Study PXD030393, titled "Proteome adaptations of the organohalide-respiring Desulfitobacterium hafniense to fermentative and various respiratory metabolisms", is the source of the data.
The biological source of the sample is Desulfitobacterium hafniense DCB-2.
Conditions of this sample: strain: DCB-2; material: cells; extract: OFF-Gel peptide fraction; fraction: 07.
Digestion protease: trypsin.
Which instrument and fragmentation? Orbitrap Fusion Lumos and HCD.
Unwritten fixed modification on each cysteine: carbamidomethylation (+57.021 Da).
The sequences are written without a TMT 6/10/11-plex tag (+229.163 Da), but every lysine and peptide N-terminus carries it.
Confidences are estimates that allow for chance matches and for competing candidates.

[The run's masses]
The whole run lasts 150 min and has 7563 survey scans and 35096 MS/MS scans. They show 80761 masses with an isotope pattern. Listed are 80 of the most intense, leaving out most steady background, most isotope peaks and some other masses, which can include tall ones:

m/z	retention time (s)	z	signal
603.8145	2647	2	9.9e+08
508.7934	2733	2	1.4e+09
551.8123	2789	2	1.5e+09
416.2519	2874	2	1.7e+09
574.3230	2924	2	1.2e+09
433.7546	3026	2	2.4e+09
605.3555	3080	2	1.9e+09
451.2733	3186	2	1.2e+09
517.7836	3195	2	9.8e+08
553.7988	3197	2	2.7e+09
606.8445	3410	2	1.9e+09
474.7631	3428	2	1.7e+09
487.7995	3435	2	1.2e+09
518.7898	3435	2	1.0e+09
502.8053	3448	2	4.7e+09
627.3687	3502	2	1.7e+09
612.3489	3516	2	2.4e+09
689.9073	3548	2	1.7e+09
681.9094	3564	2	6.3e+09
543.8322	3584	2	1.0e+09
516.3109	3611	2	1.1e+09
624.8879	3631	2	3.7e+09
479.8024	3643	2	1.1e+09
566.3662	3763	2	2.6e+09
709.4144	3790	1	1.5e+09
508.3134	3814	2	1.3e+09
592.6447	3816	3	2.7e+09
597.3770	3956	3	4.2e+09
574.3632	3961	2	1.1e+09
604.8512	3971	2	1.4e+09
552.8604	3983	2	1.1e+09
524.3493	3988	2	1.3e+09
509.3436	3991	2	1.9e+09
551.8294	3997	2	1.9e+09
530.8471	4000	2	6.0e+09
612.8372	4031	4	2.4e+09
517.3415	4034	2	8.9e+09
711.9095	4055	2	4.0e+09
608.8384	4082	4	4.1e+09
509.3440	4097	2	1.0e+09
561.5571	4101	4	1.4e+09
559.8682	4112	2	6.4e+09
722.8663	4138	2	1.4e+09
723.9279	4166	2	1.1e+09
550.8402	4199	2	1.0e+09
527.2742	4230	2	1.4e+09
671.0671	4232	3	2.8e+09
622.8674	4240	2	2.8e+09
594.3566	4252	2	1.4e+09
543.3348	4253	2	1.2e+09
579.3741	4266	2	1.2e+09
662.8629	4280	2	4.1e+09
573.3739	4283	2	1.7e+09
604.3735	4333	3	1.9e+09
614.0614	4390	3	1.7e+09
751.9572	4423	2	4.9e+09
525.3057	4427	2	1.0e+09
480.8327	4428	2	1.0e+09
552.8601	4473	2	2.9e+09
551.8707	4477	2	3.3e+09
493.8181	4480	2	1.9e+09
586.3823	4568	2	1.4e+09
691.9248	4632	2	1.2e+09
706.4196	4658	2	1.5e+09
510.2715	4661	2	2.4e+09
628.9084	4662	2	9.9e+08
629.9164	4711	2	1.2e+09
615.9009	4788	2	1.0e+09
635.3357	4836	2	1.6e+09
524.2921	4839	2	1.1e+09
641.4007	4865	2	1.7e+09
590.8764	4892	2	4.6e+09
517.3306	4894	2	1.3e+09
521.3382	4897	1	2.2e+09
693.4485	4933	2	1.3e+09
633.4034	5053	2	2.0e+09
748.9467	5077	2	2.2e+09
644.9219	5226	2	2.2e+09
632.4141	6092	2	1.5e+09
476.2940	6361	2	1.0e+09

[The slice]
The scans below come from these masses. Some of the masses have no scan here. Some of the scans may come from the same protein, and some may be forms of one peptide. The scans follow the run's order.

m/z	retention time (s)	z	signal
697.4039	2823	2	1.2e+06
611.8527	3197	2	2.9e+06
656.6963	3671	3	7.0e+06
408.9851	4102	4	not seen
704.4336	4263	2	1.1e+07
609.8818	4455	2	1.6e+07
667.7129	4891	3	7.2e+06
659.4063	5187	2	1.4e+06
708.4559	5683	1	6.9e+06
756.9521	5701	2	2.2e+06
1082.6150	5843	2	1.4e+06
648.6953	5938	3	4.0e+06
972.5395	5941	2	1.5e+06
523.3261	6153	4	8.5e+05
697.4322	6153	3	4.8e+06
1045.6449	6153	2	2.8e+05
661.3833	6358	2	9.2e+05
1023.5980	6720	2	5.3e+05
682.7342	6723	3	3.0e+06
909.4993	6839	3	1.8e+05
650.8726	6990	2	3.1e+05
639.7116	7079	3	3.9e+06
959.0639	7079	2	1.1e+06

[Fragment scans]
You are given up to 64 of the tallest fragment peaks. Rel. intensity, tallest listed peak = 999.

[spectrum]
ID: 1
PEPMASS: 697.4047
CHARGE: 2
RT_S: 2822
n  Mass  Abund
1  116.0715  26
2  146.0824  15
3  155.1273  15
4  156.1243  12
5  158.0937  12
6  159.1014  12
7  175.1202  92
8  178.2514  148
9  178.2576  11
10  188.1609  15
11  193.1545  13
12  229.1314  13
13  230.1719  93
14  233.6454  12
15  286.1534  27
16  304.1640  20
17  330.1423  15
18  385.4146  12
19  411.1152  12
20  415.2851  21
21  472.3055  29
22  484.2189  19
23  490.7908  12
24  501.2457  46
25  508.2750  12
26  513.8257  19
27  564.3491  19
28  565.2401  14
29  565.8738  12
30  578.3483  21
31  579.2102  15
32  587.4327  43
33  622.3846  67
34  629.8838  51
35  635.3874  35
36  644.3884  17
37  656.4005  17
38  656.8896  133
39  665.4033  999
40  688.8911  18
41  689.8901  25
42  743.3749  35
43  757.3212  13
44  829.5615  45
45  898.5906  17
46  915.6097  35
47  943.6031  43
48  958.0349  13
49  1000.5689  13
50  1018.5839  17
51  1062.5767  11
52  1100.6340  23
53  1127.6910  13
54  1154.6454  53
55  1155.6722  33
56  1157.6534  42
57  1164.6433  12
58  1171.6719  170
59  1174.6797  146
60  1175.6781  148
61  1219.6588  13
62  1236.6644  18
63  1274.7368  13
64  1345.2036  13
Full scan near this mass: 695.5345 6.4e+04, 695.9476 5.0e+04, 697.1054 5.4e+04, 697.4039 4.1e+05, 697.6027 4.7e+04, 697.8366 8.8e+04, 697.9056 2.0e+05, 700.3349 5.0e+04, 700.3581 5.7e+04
Proposed sequence: KLENM[Oxidation]ER
Confidence: 80%
Also possible: none
Interpreted peaks:
158.0937 → y1-NH3
175.1202 → y1
230.1719 → intact tag
286.1534 → y2-H2O
304.1640 → y2
472.3055 → b4(2+)
501.2457 → y4-CH4SO
565.2401 → y4
587.4327 → b1
665.4033 → precursor-CH4SO(2+)
688.8911 → precursor-NH3(2+)
743.3749 → y6-CH4SO
829.5615 → b3
915.6097 → a4
943.6031 → b4

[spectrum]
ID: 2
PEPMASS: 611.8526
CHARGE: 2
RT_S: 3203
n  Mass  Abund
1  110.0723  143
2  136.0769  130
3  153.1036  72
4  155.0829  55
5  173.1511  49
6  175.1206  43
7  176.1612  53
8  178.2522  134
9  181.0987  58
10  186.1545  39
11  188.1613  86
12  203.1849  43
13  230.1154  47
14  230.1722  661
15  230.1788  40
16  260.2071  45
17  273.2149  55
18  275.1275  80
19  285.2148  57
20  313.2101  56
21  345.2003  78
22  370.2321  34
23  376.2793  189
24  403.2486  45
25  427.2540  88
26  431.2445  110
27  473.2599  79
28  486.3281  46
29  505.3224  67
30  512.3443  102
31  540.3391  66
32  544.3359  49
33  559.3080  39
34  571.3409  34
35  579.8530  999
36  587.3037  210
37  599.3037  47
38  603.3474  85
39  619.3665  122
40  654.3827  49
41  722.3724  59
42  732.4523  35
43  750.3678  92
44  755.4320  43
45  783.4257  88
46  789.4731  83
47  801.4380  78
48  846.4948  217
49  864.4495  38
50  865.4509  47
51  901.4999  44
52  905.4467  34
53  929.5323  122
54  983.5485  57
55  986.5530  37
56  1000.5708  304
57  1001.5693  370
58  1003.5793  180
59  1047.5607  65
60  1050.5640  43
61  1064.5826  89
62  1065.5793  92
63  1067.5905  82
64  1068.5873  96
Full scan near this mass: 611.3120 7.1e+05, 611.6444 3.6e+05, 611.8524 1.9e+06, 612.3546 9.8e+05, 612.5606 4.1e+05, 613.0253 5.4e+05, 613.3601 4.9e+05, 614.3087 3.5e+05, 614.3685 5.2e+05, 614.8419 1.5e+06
Proposed sequence: M[Oxidation]GGINEK
Confidence: 90%
Also possible: none
Interpreted peaks:
230.1722 → intact tag
370.2321 → b2-CH4SO
376.2793 → y1
427.2540 → b3-CH4SO
505.3224 → y2
540.3391 → b4-CH4SO
579.8530 → precursor-CH4SO(2+)
619.3665 → y3
654.3827 → b5-CH4SO
732.4523 → y4
783.4257 → b6-CH4SO
789.4731 → y5
846.4948 → y6

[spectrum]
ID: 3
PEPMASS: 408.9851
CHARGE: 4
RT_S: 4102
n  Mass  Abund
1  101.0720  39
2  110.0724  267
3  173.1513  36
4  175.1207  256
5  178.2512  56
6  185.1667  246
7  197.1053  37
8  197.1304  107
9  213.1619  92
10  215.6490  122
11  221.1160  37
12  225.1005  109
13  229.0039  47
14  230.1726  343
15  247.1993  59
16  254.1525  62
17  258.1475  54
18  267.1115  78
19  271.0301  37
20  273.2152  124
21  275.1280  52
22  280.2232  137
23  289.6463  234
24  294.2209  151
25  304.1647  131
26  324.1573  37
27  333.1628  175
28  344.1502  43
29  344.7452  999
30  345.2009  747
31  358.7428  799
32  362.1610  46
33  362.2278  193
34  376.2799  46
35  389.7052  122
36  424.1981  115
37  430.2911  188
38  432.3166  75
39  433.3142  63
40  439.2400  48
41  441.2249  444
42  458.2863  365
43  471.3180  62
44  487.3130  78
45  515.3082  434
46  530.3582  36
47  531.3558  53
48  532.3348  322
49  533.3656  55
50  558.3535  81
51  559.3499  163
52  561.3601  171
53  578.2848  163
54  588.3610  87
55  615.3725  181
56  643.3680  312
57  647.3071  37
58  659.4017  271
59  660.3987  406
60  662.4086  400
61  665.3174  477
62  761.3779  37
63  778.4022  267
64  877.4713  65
Proposed sequence: DIGQIVLSHHER
Confidence: 99%
Also possible: none
Interpreted peaks:
101.0720 → imm Q
110.0724 → imm H
175.1207 → y1
185.1667 → IV-CO internal
197.1053 → SH-CO internal
213.1619 → IV internal
221.1160 → y3(2+)
225.1005 → SH internal
230.1726 → intact tag
267.1115 → HE internal
275.1280 → HH internal
289.6463 → y4(2+)
304.1647 → y2
324.1573 → y5-H2O(2+)
333.1628 → y5(2+)
344.1502 → SHH-H2O internal
345.2009 → b1
362.1610 → SHH internal
389.7052 → y6(2+)
424.1981 → y3-NH3
430.2911 → a2
439.2400 → y7(2+)
441.2249 → y3
458.2863 → b2
487.3130 → a3
515.3082 → b3
578.2848 → y4
615.3725 → a4
643.3680 → b4
647.3071 → y5-H2O
665.3174 → y5
761.3779 → y6-NH3
778.4022 → y6
877.4713 → y7

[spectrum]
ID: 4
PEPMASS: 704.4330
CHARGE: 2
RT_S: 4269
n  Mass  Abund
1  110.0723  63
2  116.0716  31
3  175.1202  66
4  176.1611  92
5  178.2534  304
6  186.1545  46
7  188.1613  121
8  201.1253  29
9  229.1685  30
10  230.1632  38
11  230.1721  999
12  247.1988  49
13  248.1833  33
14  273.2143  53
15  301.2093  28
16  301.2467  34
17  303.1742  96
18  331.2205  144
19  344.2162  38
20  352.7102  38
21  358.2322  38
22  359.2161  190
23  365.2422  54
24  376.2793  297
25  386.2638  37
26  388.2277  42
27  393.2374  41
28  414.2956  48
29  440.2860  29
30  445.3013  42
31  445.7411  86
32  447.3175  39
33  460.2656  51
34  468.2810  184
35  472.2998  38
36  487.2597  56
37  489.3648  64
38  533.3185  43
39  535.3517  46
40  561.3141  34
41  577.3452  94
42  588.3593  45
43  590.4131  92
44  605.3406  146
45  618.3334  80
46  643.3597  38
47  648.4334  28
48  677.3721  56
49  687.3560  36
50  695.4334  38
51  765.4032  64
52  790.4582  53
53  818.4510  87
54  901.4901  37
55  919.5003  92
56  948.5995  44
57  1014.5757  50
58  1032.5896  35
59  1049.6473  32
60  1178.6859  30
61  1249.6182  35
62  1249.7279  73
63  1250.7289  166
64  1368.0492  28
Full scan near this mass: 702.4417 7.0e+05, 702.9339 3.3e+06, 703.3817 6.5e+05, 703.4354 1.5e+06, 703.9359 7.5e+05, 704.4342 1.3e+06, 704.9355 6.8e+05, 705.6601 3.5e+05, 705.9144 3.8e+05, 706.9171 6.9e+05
Proposed sequence: ETTGSITIK
Confidence: 99%
Also possible: none
Interpreted peaks:
230.1721 → intact tag
331.2205 → a1
359.2161 → b1
376.2793 → y1
460.2656 → b2
489.3648 → y2
533.3185 → a3
561.3141 → b3
590.4131 → y3
618.3334 → b4
687.3560 → b5-H2O
695.4334 → precursor-H2O(2+)
790.4582 → a6
818.4510 → b6
901.4901 → b7-H2O
919.5003 → b7
948.5995 → y7
1014.5757 → b8-H2O
1032.5896 → b8
1049.6473 → y8

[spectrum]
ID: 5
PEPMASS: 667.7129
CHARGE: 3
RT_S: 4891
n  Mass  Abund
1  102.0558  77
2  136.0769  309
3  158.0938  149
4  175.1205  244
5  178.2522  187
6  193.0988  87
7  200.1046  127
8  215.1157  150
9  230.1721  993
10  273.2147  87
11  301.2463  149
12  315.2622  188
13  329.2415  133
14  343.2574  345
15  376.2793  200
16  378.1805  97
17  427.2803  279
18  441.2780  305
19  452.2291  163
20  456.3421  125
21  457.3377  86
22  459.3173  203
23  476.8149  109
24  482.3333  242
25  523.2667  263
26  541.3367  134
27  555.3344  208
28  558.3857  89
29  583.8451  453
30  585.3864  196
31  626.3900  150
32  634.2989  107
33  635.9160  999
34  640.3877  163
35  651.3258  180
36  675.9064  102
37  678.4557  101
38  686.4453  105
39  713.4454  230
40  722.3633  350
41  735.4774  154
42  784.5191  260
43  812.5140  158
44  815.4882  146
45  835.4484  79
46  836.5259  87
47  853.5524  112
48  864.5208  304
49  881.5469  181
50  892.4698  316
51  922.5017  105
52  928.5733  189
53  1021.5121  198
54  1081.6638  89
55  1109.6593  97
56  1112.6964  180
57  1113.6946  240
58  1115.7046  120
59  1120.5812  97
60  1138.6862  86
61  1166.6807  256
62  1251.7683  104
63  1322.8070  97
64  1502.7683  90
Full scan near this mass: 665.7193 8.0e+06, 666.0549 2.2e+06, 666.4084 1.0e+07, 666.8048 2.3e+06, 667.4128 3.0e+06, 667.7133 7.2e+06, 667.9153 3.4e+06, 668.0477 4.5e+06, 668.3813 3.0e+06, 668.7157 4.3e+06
Proposed sequence: LRPVGEVEGLAQAGYGR
Confidence: 99%
Also possible: none
Interpreted peaks:
102.0558 → imm E
136.0769 → imm Y
158.0938 → y1-NH3
175.1205 → y1
200.1046 → AQ internal
215.1157 → y2-NH3
230.1721 → intact tag
315.2622 → a1
343.2574 → b1
378.1805 → y3-NH3
441.2780 → b6(2+)
452.2291 → y4
482.3333 → b2-NH3
523.2667 → y5
555.3344 → b8(2+)
583.8451 → b9(2+)
634.2989 → y6-NH3
640.3877 → b10(2+)
651.3258 → y6
675.9064 → b11(2+)
678.4557 → b4-NH3
722.3633 → y7
735.4774 → b5-NH3
835.4484 → y8
853.5524 → a6
864.5208 → b6-NH3
881.5469 → b6
892.4698 → y9
1021.5121 → y10
1081.6638 → a8
1109.6593 → b8
1120.5812 → y11
1138.6862 → a9
1166.6807 → b9
1502.7683 → y15

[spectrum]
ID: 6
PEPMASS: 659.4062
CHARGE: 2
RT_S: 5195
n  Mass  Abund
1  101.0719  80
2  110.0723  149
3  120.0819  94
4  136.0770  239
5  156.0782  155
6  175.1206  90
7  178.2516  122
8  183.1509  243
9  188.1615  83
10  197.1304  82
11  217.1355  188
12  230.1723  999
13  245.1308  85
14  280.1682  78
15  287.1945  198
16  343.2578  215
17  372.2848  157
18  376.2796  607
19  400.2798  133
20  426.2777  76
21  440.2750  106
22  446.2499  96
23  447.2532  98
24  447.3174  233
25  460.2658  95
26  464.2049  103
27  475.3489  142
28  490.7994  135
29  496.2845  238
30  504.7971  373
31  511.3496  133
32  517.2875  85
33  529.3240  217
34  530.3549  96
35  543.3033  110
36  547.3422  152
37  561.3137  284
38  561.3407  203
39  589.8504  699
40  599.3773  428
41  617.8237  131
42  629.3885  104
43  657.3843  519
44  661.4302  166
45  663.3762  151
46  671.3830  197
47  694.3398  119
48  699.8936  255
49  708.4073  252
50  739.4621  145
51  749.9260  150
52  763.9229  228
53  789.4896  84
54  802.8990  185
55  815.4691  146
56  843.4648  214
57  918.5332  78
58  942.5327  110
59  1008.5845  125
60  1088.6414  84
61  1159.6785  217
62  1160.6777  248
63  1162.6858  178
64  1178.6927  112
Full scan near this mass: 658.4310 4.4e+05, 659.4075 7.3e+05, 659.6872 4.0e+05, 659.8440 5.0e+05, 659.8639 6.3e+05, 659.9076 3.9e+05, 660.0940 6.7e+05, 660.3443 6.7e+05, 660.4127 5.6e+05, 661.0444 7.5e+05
Proposed sequence: GIEQWVK
Confidence: 99%
Also possible: none
Interpreted peaks:
101.0719 → imm Q
230.1723 → intact tag
287.1945 → b1
372.2848 → a2
376.2796 → y1
400.2798 → b2
475.3489 → y2
529.3240 → b3
629.3885 → a4
657.3843 → b4
661.4302 → y3
789.4896 → y4
815.4691 → a5
843.4648 → b5
918.5332 → y5
942.5327 → b6

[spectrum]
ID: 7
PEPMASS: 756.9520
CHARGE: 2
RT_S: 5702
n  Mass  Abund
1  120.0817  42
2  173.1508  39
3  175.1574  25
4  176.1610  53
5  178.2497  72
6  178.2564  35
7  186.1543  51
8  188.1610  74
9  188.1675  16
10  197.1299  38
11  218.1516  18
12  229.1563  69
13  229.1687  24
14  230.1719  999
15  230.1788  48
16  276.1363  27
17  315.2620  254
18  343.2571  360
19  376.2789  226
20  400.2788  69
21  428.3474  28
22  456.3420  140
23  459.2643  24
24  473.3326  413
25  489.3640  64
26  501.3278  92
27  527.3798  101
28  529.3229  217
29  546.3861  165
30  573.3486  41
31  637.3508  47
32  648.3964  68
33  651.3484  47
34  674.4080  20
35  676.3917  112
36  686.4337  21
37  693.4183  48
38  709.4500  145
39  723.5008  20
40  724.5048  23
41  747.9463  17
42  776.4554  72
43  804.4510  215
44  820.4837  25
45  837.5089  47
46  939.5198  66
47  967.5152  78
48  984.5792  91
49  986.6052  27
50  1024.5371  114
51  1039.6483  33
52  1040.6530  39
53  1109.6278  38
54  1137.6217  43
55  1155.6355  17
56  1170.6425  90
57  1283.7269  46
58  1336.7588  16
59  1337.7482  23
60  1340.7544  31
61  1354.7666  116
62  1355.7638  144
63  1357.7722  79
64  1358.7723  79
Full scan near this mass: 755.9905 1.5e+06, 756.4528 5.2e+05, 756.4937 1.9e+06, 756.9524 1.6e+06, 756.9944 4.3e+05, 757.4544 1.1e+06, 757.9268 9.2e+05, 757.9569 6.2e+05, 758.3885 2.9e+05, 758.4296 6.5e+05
Proposed sequence: LGEFQYGLK
Confidence: 99%
Also possible: none
Interpreted peaks:
120.0817 → imm F
230.1719 → intact tag
276.1363 → FQ internal
315.2620 → a1
343.2571 → b1
376.2789 → y1
400.2788 → b2
489.3640 → y2
501.3278 → a3
529.3229 → b3
546.3861 → y3
648.3964 → a4
676.3917 → b4
709.4500 → y4
747.9463 → precursor-H2O(2+)
776.4554 → a5
804.4510 → b5
820.4837 → y5-NH3
837.5089 → y5
939.5198 → a6
967.5152 → b6
984.5792 → y6
1024.5371 → b7
1109.6278 → a8
1137.6217 → b8
1170.6425 → y8

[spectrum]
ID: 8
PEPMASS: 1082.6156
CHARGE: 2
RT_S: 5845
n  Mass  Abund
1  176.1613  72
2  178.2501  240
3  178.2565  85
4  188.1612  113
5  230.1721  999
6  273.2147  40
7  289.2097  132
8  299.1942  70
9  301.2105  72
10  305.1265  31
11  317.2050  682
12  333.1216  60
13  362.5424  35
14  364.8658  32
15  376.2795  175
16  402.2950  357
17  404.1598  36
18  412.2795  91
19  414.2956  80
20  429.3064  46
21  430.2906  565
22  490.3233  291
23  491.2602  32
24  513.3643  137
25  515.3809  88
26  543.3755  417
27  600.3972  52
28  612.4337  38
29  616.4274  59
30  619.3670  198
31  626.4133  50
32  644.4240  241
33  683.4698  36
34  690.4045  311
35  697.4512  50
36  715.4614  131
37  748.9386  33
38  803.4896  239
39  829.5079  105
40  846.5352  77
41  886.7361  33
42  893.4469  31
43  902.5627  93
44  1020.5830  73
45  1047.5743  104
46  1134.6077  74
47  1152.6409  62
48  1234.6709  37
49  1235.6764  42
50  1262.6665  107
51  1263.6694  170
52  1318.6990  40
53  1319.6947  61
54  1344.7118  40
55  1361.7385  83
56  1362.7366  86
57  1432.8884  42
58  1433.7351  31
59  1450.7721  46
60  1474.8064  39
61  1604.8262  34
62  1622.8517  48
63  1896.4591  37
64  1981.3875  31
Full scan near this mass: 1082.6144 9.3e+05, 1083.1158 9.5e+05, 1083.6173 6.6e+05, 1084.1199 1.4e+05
Proposed sequence: no confident match

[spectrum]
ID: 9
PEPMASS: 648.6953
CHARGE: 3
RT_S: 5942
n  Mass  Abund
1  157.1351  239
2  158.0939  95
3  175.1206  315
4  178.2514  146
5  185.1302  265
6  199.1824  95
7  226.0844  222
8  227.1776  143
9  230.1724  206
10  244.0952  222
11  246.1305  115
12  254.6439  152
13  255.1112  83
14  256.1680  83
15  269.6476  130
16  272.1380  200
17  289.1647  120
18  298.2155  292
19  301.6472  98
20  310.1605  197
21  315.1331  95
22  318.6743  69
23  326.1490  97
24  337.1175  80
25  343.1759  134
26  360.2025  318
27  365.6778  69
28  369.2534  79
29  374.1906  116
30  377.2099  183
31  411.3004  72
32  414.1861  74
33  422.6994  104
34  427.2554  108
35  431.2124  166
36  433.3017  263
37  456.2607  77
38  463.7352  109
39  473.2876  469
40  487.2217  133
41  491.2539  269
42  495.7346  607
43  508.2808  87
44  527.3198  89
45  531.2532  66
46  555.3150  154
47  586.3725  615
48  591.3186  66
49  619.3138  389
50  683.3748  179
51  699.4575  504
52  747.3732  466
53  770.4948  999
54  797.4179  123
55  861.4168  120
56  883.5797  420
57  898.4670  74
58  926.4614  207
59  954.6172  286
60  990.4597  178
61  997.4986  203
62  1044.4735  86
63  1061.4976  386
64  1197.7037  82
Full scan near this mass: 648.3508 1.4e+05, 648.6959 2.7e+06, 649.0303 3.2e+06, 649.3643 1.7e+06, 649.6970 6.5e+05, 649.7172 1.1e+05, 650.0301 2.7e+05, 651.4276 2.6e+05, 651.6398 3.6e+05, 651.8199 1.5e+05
Proposed sequence: M[Oxidation]NQQNEAIAILLANR
Confidence: 99%
Also possible: none
Interpreted peaks:
157.1351 → AI-CO internal
158.0939 → y1-NH3
175.1206 → y1
185.1302 → AI internal
199.1824 → IL-CO internal
226.0844 → NE-H2O internal
227.1776 → IL internal
230.1724 → intact tag
244.0952 → NE internal
256.1680 → AIA internal
272.1380 → y2-NH3
289.1647 → y2
298.2155 → IAI internal
315.1331 → NEA internal
343.1759 → y3-NH3
360.2025 → y3
369.2534 → AIAI internal
377.2099 → b1
411.3004 → IAIL internal
427.2554 → b2-CH4SO
456.2607 → y4-NH3
473.2876 → y4
491.2539 → b2
555.3150 → b3-CH4SO
586.3725 → y5
591.3186 → a3
619.3138 → b3
683.3748 → b4-CH4SO
699.4575 → y6
747.3732 → b4
770.4948 → y7
797.4179 → b5-CH4SO
861.4168 → b5
883.5797 → y8
926.4614 → b6-CH4SO
954.6172 → y9
990.4597 → b6
997.4986 → b7-CH4SO
1044.4735 → b7-NH3
1061.4976 → b7
1197.7037 → y11

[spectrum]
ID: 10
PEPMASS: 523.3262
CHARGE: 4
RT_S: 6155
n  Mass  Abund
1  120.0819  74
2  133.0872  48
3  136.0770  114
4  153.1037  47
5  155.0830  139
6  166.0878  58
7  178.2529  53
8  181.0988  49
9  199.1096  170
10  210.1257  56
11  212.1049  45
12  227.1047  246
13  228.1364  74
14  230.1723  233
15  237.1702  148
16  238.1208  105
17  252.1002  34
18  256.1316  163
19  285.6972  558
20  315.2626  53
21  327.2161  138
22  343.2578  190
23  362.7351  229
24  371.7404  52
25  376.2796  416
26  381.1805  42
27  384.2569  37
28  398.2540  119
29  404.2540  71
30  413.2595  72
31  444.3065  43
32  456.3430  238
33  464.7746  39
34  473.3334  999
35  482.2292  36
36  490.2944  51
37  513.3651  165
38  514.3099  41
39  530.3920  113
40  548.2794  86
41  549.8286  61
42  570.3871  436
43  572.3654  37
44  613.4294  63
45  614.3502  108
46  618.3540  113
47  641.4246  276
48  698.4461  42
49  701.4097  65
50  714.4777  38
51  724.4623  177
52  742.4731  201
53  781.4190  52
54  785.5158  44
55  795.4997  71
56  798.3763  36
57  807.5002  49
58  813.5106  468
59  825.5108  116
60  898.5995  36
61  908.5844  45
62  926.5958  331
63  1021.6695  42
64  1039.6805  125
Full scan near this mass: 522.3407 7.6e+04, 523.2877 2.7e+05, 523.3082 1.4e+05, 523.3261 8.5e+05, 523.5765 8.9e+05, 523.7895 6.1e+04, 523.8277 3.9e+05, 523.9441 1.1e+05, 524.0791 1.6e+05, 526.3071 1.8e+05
Proposed sequence: LIGQTALLPEPGTPPK
Confidence: 99%
Also possible: none
Interpreted peaks:
155.0830 → PG internal
181.0988 → TP-H2O internal
199.1096 → TP internal
227.1047 → PE internal
230.1723 → intact tag
237.1702 → y2(2+)
238.1208 → PGT-H2O internal
256.1316 → PGT internal
285.6972 → y3(2+)
315.2626 → a1
327.2161 → y4-H2O(2+)
343.2578 → b1
376.2796 → y1
381.1805 → PEPG internal
404.2540 → y6-H2O(2+)
413.2595 → y6(2+)
456.3430 → b2
473.3334 → y2
482.2292 → PEPGT internal
513.3651 → b3
570.3871 → y3
613.4294 → a4
641.4246 → b4
714.4777 → a5
724.4623 → b5-H2O
742.4731 → b5
785.5158 → a6
795.4997 → b6-H2O
807.5002 → y6-H2O
813.5106 → b6
825.5108 → y6
898.5995 → a7
908.5844 → b7-H2O
926.5958 → b7
1021.6695 → b8-H2O
1039.6805 → b8

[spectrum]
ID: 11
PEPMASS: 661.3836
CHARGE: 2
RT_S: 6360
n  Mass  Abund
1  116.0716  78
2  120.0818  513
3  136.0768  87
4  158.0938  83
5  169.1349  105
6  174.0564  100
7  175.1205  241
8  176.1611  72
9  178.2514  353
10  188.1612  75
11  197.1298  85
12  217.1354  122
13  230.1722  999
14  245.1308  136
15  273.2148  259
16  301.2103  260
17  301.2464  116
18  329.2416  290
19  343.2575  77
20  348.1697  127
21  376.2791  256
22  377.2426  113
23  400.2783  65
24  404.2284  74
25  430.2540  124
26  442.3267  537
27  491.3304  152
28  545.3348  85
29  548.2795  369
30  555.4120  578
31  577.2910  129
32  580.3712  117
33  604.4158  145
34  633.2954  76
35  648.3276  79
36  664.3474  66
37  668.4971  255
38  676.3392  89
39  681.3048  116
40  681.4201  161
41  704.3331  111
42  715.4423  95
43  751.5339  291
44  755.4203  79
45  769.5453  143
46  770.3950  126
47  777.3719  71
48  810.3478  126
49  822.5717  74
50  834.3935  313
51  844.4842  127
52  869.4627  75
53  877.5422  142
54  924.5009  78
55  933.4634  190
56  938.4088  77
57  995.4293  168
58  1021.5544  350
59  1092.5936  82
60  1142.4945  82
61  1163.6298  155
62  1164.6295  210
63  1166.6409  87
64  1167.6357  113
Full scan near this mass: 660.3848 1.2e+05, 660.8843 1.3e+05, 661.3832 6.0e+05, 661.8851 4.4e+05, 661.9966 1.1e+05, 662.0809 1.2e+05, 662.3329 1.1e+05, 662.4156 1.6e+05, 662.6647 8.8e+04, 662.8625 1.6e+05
Proposed sequence: APFIGEIW[Trp->Kynurenin]R
Confidence: 90%
Also possible: none
Interpreted peaks:
120.0818 → imm F
158.0938 → y1-NH3
175.1205 → y1
230.1722 → intact tag
273.2148 → a1
301.2103 → b1
348.1697 → y2-NH3
545.3348 → b3
664.3474 → y5
715.4423 → b5
844.4842 → b6
924.5009 → y7
1021.5544 → y8

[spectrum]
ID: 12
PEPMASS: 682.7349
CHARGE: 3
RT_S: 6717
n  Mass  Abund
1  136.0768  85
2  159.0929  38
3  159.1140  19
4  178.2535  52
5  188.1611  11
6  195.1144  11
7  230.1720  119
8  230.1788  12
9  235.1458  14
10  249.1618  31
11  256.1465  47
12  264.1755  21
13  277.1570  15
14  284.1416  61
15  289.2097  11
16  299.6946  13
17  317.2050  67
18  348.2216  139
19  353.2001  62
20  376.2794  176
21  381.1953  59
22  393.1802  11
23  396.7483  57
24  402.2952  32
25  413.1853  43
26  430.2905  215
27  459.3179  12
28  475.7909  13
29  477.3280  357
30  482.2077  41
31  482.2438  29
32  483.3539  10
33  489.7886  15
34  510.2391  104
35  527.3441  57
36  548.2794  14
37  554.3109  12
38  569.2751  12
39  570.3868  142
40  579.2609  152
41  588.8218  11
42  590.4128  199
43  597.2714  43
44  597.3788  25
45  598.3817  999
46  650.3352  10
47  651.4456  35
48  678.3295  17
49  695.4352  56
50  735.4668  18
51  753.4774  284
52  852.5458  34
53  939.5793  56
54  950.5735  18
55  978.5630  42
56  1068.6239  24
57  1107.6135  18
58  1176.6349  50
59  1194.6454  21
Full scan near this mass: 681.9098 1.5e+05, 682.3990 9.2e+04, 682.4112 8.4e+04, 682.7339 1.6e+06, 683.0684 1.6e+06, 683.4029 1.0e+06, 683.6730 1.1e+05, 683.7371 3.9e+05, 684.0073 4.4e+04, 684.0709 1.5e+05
Proposed sequence: SLPAPPWESVYLTK
Confidence: 99%
Also possible: none
Interpreted peaks:
136.0768 → imm Y
159.0929 → imm W
195.1144 → PP internal
230.1720 → intact tag
249.1618 → YL-CO internal
256.1465 → PW-CO internal
277.1570 → YL internal
284.1416 → PW internal
289.2097 → a1
317.2050 → b1
376.2794 → y1
381.1953 → PPW internal
402.2952 → a2
413.1853 → PWE internal
430.2905 → b2
459.3179 → y2-H2O
477.3280 → y2
510.2391 → PPWE internal
527.3441 → b3
570.3868 → a4
590.4128 → y3
597.2714 → PPWES internal
598.3817 → b4
678.3295 → PAPPWE internal
695.4352 → b5
735.4668 → y4-H2O
753.4774 → y4
852.5458 → y5
939.5793 → y6
950.5735 → a7
978.5630 → b7
1068.6239 → y7
1107.6135 → b8
1176.6349 → b9-H2O
1194.6454 → b9

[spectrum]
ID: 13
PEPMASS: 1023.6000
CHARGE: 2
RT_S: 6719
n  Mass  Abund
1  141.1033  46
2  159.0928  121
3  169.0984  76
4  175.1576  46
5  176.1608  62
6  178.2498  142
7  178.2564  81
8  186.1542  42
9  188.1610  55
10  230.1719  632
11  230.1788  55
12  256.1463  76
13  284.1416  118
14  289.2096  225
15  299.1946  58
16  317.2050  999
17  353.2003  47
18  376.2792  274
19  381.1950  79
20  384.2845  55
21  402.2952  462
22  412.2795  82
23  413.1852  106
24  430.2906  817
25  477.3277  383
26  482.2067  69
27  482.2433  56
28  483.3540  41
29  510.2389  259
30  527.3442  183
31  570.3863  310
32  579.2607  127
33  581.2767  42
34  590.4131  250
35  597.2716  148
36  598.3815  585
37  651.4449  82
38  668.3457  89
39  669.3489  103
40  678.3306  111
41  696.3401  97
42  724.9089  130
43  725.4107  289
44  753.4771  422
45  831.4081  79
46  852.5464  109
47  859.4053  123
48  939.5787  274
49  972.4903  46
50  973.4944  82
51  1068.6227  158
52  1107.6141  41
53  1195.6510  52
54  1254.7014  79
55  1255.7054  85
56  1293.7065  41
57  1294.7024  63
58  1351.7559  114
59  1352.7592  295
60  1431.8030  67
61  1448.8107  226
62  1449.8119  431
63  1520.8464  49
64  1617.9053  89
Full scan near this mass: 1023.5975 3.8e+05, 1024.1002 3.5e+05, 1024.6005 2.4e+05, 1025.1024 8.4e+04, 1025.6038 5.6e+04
Same neutral mass as scan 12, at another charge and at about the same time. The peaks in common include scan 12's b8, y1, y2, y3, y4, y5, y6 and y7.
Proposed sequence: SLPAPPWESVYLTK
Confidence: 99%
Also possible: none
Interpreted peaks:
141.1033 → PA-CO internal
159.0928 → imm W
169.0984 → PA internal
230.1719 → intact tag
256.1463 → PW-CO internal
284.1416 → PW internal
289.2096 → a1
317.2050 → b1
376.2792 → y1
381.1950 → PPW internal
402.2952 → a2
412.2795 → b2-H2O
413.1852 → PWE internal
430.2906 → b2
477.3277 → y2
510.2389 → PPWE internal
527.3442 → b3
570.3863 → a4
590.4131 → y3
597.2716 → PPWES internal
598.3815 → b4
678.3306 → PAPPWE internal
696.3401 → PPWESV internal
724.9089 → y10(2+)
753.4771 → y4
852.5464 → y5
939.5787 → y6
1068.6227 → y7
1107.6141 → b8
1254.7014 → y8
1255.7054 → y8 13C
1293.7065 → b10
1294.7024 → b10 13C
1351.7559 → y9
1448.8107 → y10

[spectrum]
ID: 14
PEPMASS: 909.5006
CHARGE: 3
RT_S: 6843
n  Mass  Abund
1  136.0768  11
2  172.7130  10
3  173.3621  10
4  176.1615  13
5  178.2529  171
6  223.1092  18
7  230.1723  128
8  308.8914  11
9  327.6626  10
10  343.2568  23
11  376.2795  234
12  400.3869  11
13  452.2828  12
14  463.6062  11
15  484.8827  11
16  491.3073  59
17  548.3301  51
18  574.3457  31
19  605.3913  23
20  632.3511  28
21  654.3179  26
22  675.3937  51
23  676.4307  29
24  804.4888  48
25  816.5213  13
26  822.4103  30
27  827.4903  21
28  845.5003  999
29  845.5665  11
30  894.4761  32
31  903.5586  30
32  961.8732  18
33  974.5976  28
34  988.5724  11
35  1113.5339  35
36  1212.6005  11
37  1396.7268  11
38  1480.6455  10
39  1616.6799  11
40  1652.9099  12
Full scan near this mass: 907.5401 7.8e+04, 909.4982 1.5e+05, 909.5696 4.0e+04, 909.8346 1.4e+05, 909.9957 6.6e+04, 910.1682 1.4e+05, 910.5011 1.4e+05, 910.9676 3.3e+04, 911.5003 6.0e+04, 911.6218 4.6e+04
Proposed sequence: TYCPAFSGVLALGTAGDNGVGIK
Confidence: 90%
Also possible: none
Interpreted peaks:
136.0768 → imm Y
230.1723 → intact tag
376.2795 → y1
654.3179 → b3
816.5213 → y6
822.4103 → b5
988.5724 → y8
1113.5339 → b8
1212.6005 → b9
1396.7268 → b11

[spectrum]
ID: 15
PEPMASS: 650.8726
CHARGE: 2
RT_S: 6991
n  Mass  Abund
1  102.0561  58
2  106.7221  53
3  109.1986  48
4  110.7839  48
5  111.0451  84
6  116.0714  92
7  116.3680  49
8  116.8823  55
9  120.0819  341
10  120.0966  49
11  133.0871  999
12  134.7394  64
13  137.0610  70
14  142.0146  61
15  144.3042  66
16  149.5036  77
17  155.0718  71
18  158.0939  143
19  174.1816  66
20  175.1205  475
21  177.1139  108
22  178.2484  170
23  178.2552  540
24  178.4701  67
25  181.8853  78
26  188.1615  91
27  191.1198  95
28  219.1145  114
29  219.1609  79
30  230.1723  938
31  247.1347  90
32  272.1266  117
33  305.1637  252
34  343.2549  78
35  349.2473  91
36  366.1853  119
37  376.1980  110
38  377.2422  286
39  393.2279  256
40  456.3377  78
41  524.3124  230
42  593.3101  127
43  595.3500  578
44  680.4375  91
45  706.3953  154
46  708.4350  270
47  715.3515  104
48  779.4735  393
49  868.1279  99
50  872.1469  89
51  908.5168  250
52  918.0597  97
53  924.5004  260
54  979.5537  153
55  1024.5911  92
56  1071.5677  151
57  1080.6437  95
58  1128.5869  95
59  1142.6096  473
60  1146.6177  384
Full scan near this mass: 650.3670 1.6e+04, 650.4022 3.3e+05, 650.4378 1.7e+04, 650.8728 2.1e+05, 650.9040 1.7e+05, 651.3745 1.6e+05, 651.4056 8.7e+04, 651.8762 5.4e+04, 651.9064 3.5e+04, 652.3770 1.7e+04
Proposed sequence: FFAIAEAFR
Confidence: 99%
Also possible: none
Interpreted peaks:
102.0561 → imm E
120.0819 → imm F
158.0939 → y1-NH3
175.1205 → y1
191.1198 → FA-CO internal
219.1145 → FA internal
230.1723 → intact tag
272.1266 → AEA internal
305.1637 → y2-NH3
349.2473 → a1
376.1980 → y3-NH3
377.2422 → b1
393.2279 → y3
524.3124 → b2
593.3101 → y5
595.3500 → b3
680.4375 → a4
706.3953 → y6
708.4350 → b4
779.4735 → b5
908.5168 → b6
924.5004 → y8
979.5537 → b7

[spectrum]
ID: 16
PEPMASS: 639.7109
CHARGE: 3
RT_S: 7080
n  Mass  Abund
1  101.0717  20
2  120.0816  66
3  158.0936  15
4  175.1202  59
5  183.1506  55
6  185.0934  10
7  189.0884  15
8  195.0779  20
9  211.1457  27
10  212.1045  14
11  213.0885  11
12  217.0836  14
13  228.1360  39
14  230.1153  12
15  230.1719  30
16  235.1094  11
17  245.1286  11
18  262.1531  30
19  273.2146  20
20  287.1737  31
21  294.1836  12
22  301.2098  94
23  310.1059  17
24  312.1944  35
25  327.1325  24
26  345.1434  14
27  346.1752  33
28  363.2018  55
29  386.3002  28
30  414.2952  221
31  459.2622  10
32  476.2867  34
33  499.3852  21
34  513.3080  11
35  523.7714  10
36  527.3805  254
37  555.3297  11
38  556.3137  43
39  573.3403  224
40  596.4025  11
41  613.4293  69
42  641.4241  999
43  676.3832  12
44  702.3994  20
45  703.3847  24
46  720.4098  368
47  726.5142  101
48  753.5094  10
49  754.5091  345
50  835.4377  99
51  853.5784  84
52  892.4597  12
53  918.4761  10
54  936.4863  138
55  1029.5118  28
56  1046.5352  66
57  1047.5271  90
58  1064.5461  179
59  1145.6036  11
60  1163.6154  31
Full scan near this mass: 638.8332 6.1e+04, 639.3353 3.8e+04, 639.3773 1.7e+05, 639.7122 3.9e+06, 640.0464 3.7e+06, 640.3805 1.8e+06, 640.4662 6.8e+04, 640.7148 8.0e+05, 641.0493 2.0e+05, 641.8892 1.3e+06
Proposed sequence: ALLNIVQTDFPITSR
Confidence: 99%
Also possible: none
Interpreted peaks:
101.0717 → imm Q
120.0816 → imm F
158.0936 → y1-NH3
175.1202 → y1
183.1506 → PI-CO internal
189.0884 → TS internal
211.1457 → PI internal
212.1045 → QT-H2O internal
217.0836 → TD internal
228.1360 → LN internal
230.1153 → QT internal
230.1719 → intact tag
245.1286 → y2-NH3
262.1531 → y2
273.2146 → a1
287.1737 → y5(2+)
294.1836 → PIT-H2O internal
301.2098 → b1
312.1944 → PIT internal
327.1325 → QTD-H2O internal
345.1434 → QTD internal
346.1752 → y3-NH3
363.2018 → y3
386.3002 → a2
414.2952 → b2
459.2622 → y4-NH3
476.2867 → y4
499.3852 → a3
523.7714 → y9-H2O(2+)
527.3805 → b3
555.3297 → y5-H2O
556.3137 → y5-NH3
573.3403 → y5
613.4293 → a4
641.4241 → b4
702.3994 → y6-H2O
703.3847 → y6-NH3
720.4098 → y6
726.5142 → a5
754.5091 → b5
835.4377 → y7
853.5784 → b6
918.4761 → y8-H2O
936.4863 → y8
1046.5352 → y9-H2O
1047.5271 → y9-NH3
1064.5461 → y9
1145.6036 → y10-H2O
1163.6154 → y10

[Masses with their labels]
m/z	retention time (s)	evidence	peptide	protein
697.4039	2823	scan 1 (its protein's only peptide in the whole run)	KLENM[Oxidation]ER (uncertain)	Transcriptional regulator, AraC family (B8FUQ5), if the peptide is right (rests on one peptide)
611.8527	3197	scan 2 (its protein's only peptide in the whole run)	M[Oxidation]GGINEK	histidine kinase (B8FSX7) (rests on one peptide)
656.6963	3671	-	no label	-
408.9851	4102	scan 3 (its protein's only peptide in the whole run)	DIGQIVLSHHER	Metal dependent phosphohydrolase (B8G0P3) (rests on one peptide)
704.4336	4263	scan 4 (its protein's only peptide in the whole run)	ETTGSITIK	FMN-binding domain protein (B8FXY9) (rests on one peptide)
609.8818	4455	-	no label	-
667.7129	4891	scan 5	LRPVGEVEGLAQAGYGR	DNA topoisomerase (B8G1K2)
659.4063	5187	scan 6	GIEQWVK	PHP domain protein (B8G061)
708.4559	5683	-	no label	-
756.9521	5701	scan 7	LGEFQYGLK	DNA topoisomerase (B8G1K2)
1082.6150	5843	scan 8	no label	-
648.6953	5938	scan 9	M[Oxidation]NQQNEAIAILLANR	Cytoplasmic chaperone TorD family protein (B8FXT7)
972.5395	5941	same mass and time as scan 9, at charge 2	M[Oxidation]NQQNEAIAILLANR	Cytoplasmic chaperone TorD family protein (B8FXT7)
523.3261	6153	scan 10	LIGQTALLPEPGTPPK	Gamma-glutamyltransferase (B8FS95)
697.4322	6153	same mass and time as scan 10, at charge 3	LIGQTALLPEPGTPPK	Gamma-glutamyltransferase (B8FS95)
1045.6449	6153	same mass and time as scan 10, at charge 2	LIGQTALLPEPGTPPK	Gamma-glutamyltransferase (B8FS95)
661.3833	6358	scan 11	APFIGEIW[Trp->Kynurenin]R	Gamma-glutamyltransferase (B8FS95)
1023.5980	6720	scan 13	SLPAPPWESVYLTK	Cytoplasmic chaperone TorD family protein (B8FXT7)
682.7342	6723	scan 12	SLPAPPWESVYLTK	Cytoplasmic chaperone TorD family protein (B8FXT7)
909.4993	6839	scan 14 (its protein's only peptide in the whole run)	TYCPAFSGVLALGTAGDNGVGIK	Succinate dehydrogenase (B8FWV1) (rests on one peptide)
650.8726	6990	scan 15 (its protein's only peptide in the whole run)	FFAIAEAFR	carB (rests on one peptide)
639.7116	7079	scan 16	ALLNIVQTDFPITSR	siroheme decarboxylase (B8G2L7)
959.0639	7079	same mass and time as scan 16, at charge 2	ALLNIVQTDFPITSR	siroheme decarboxylase (B8G2L7)

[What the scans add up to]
- Scans 5 and 7: 2 peptides of DNA topoisomerase (Dhaf_3236, B8G1K2). These scans cover residues 75-83 and 152-168 of its 777 residues.
- Scans 9, 12 and 13: 2 peptides of Cytoplasmic chaperone TorD family protein (Dhaf_4691, B8FXT7). These scans cover residues 1-15 and 96-109 of its 228 residues.
- Scans 10 and 11: 2 peptides of Gamma-glutamyltransferase (Dhaf_3867, B8FS95). These scans cover residues 189-197 and 337-352 of its 535 residues.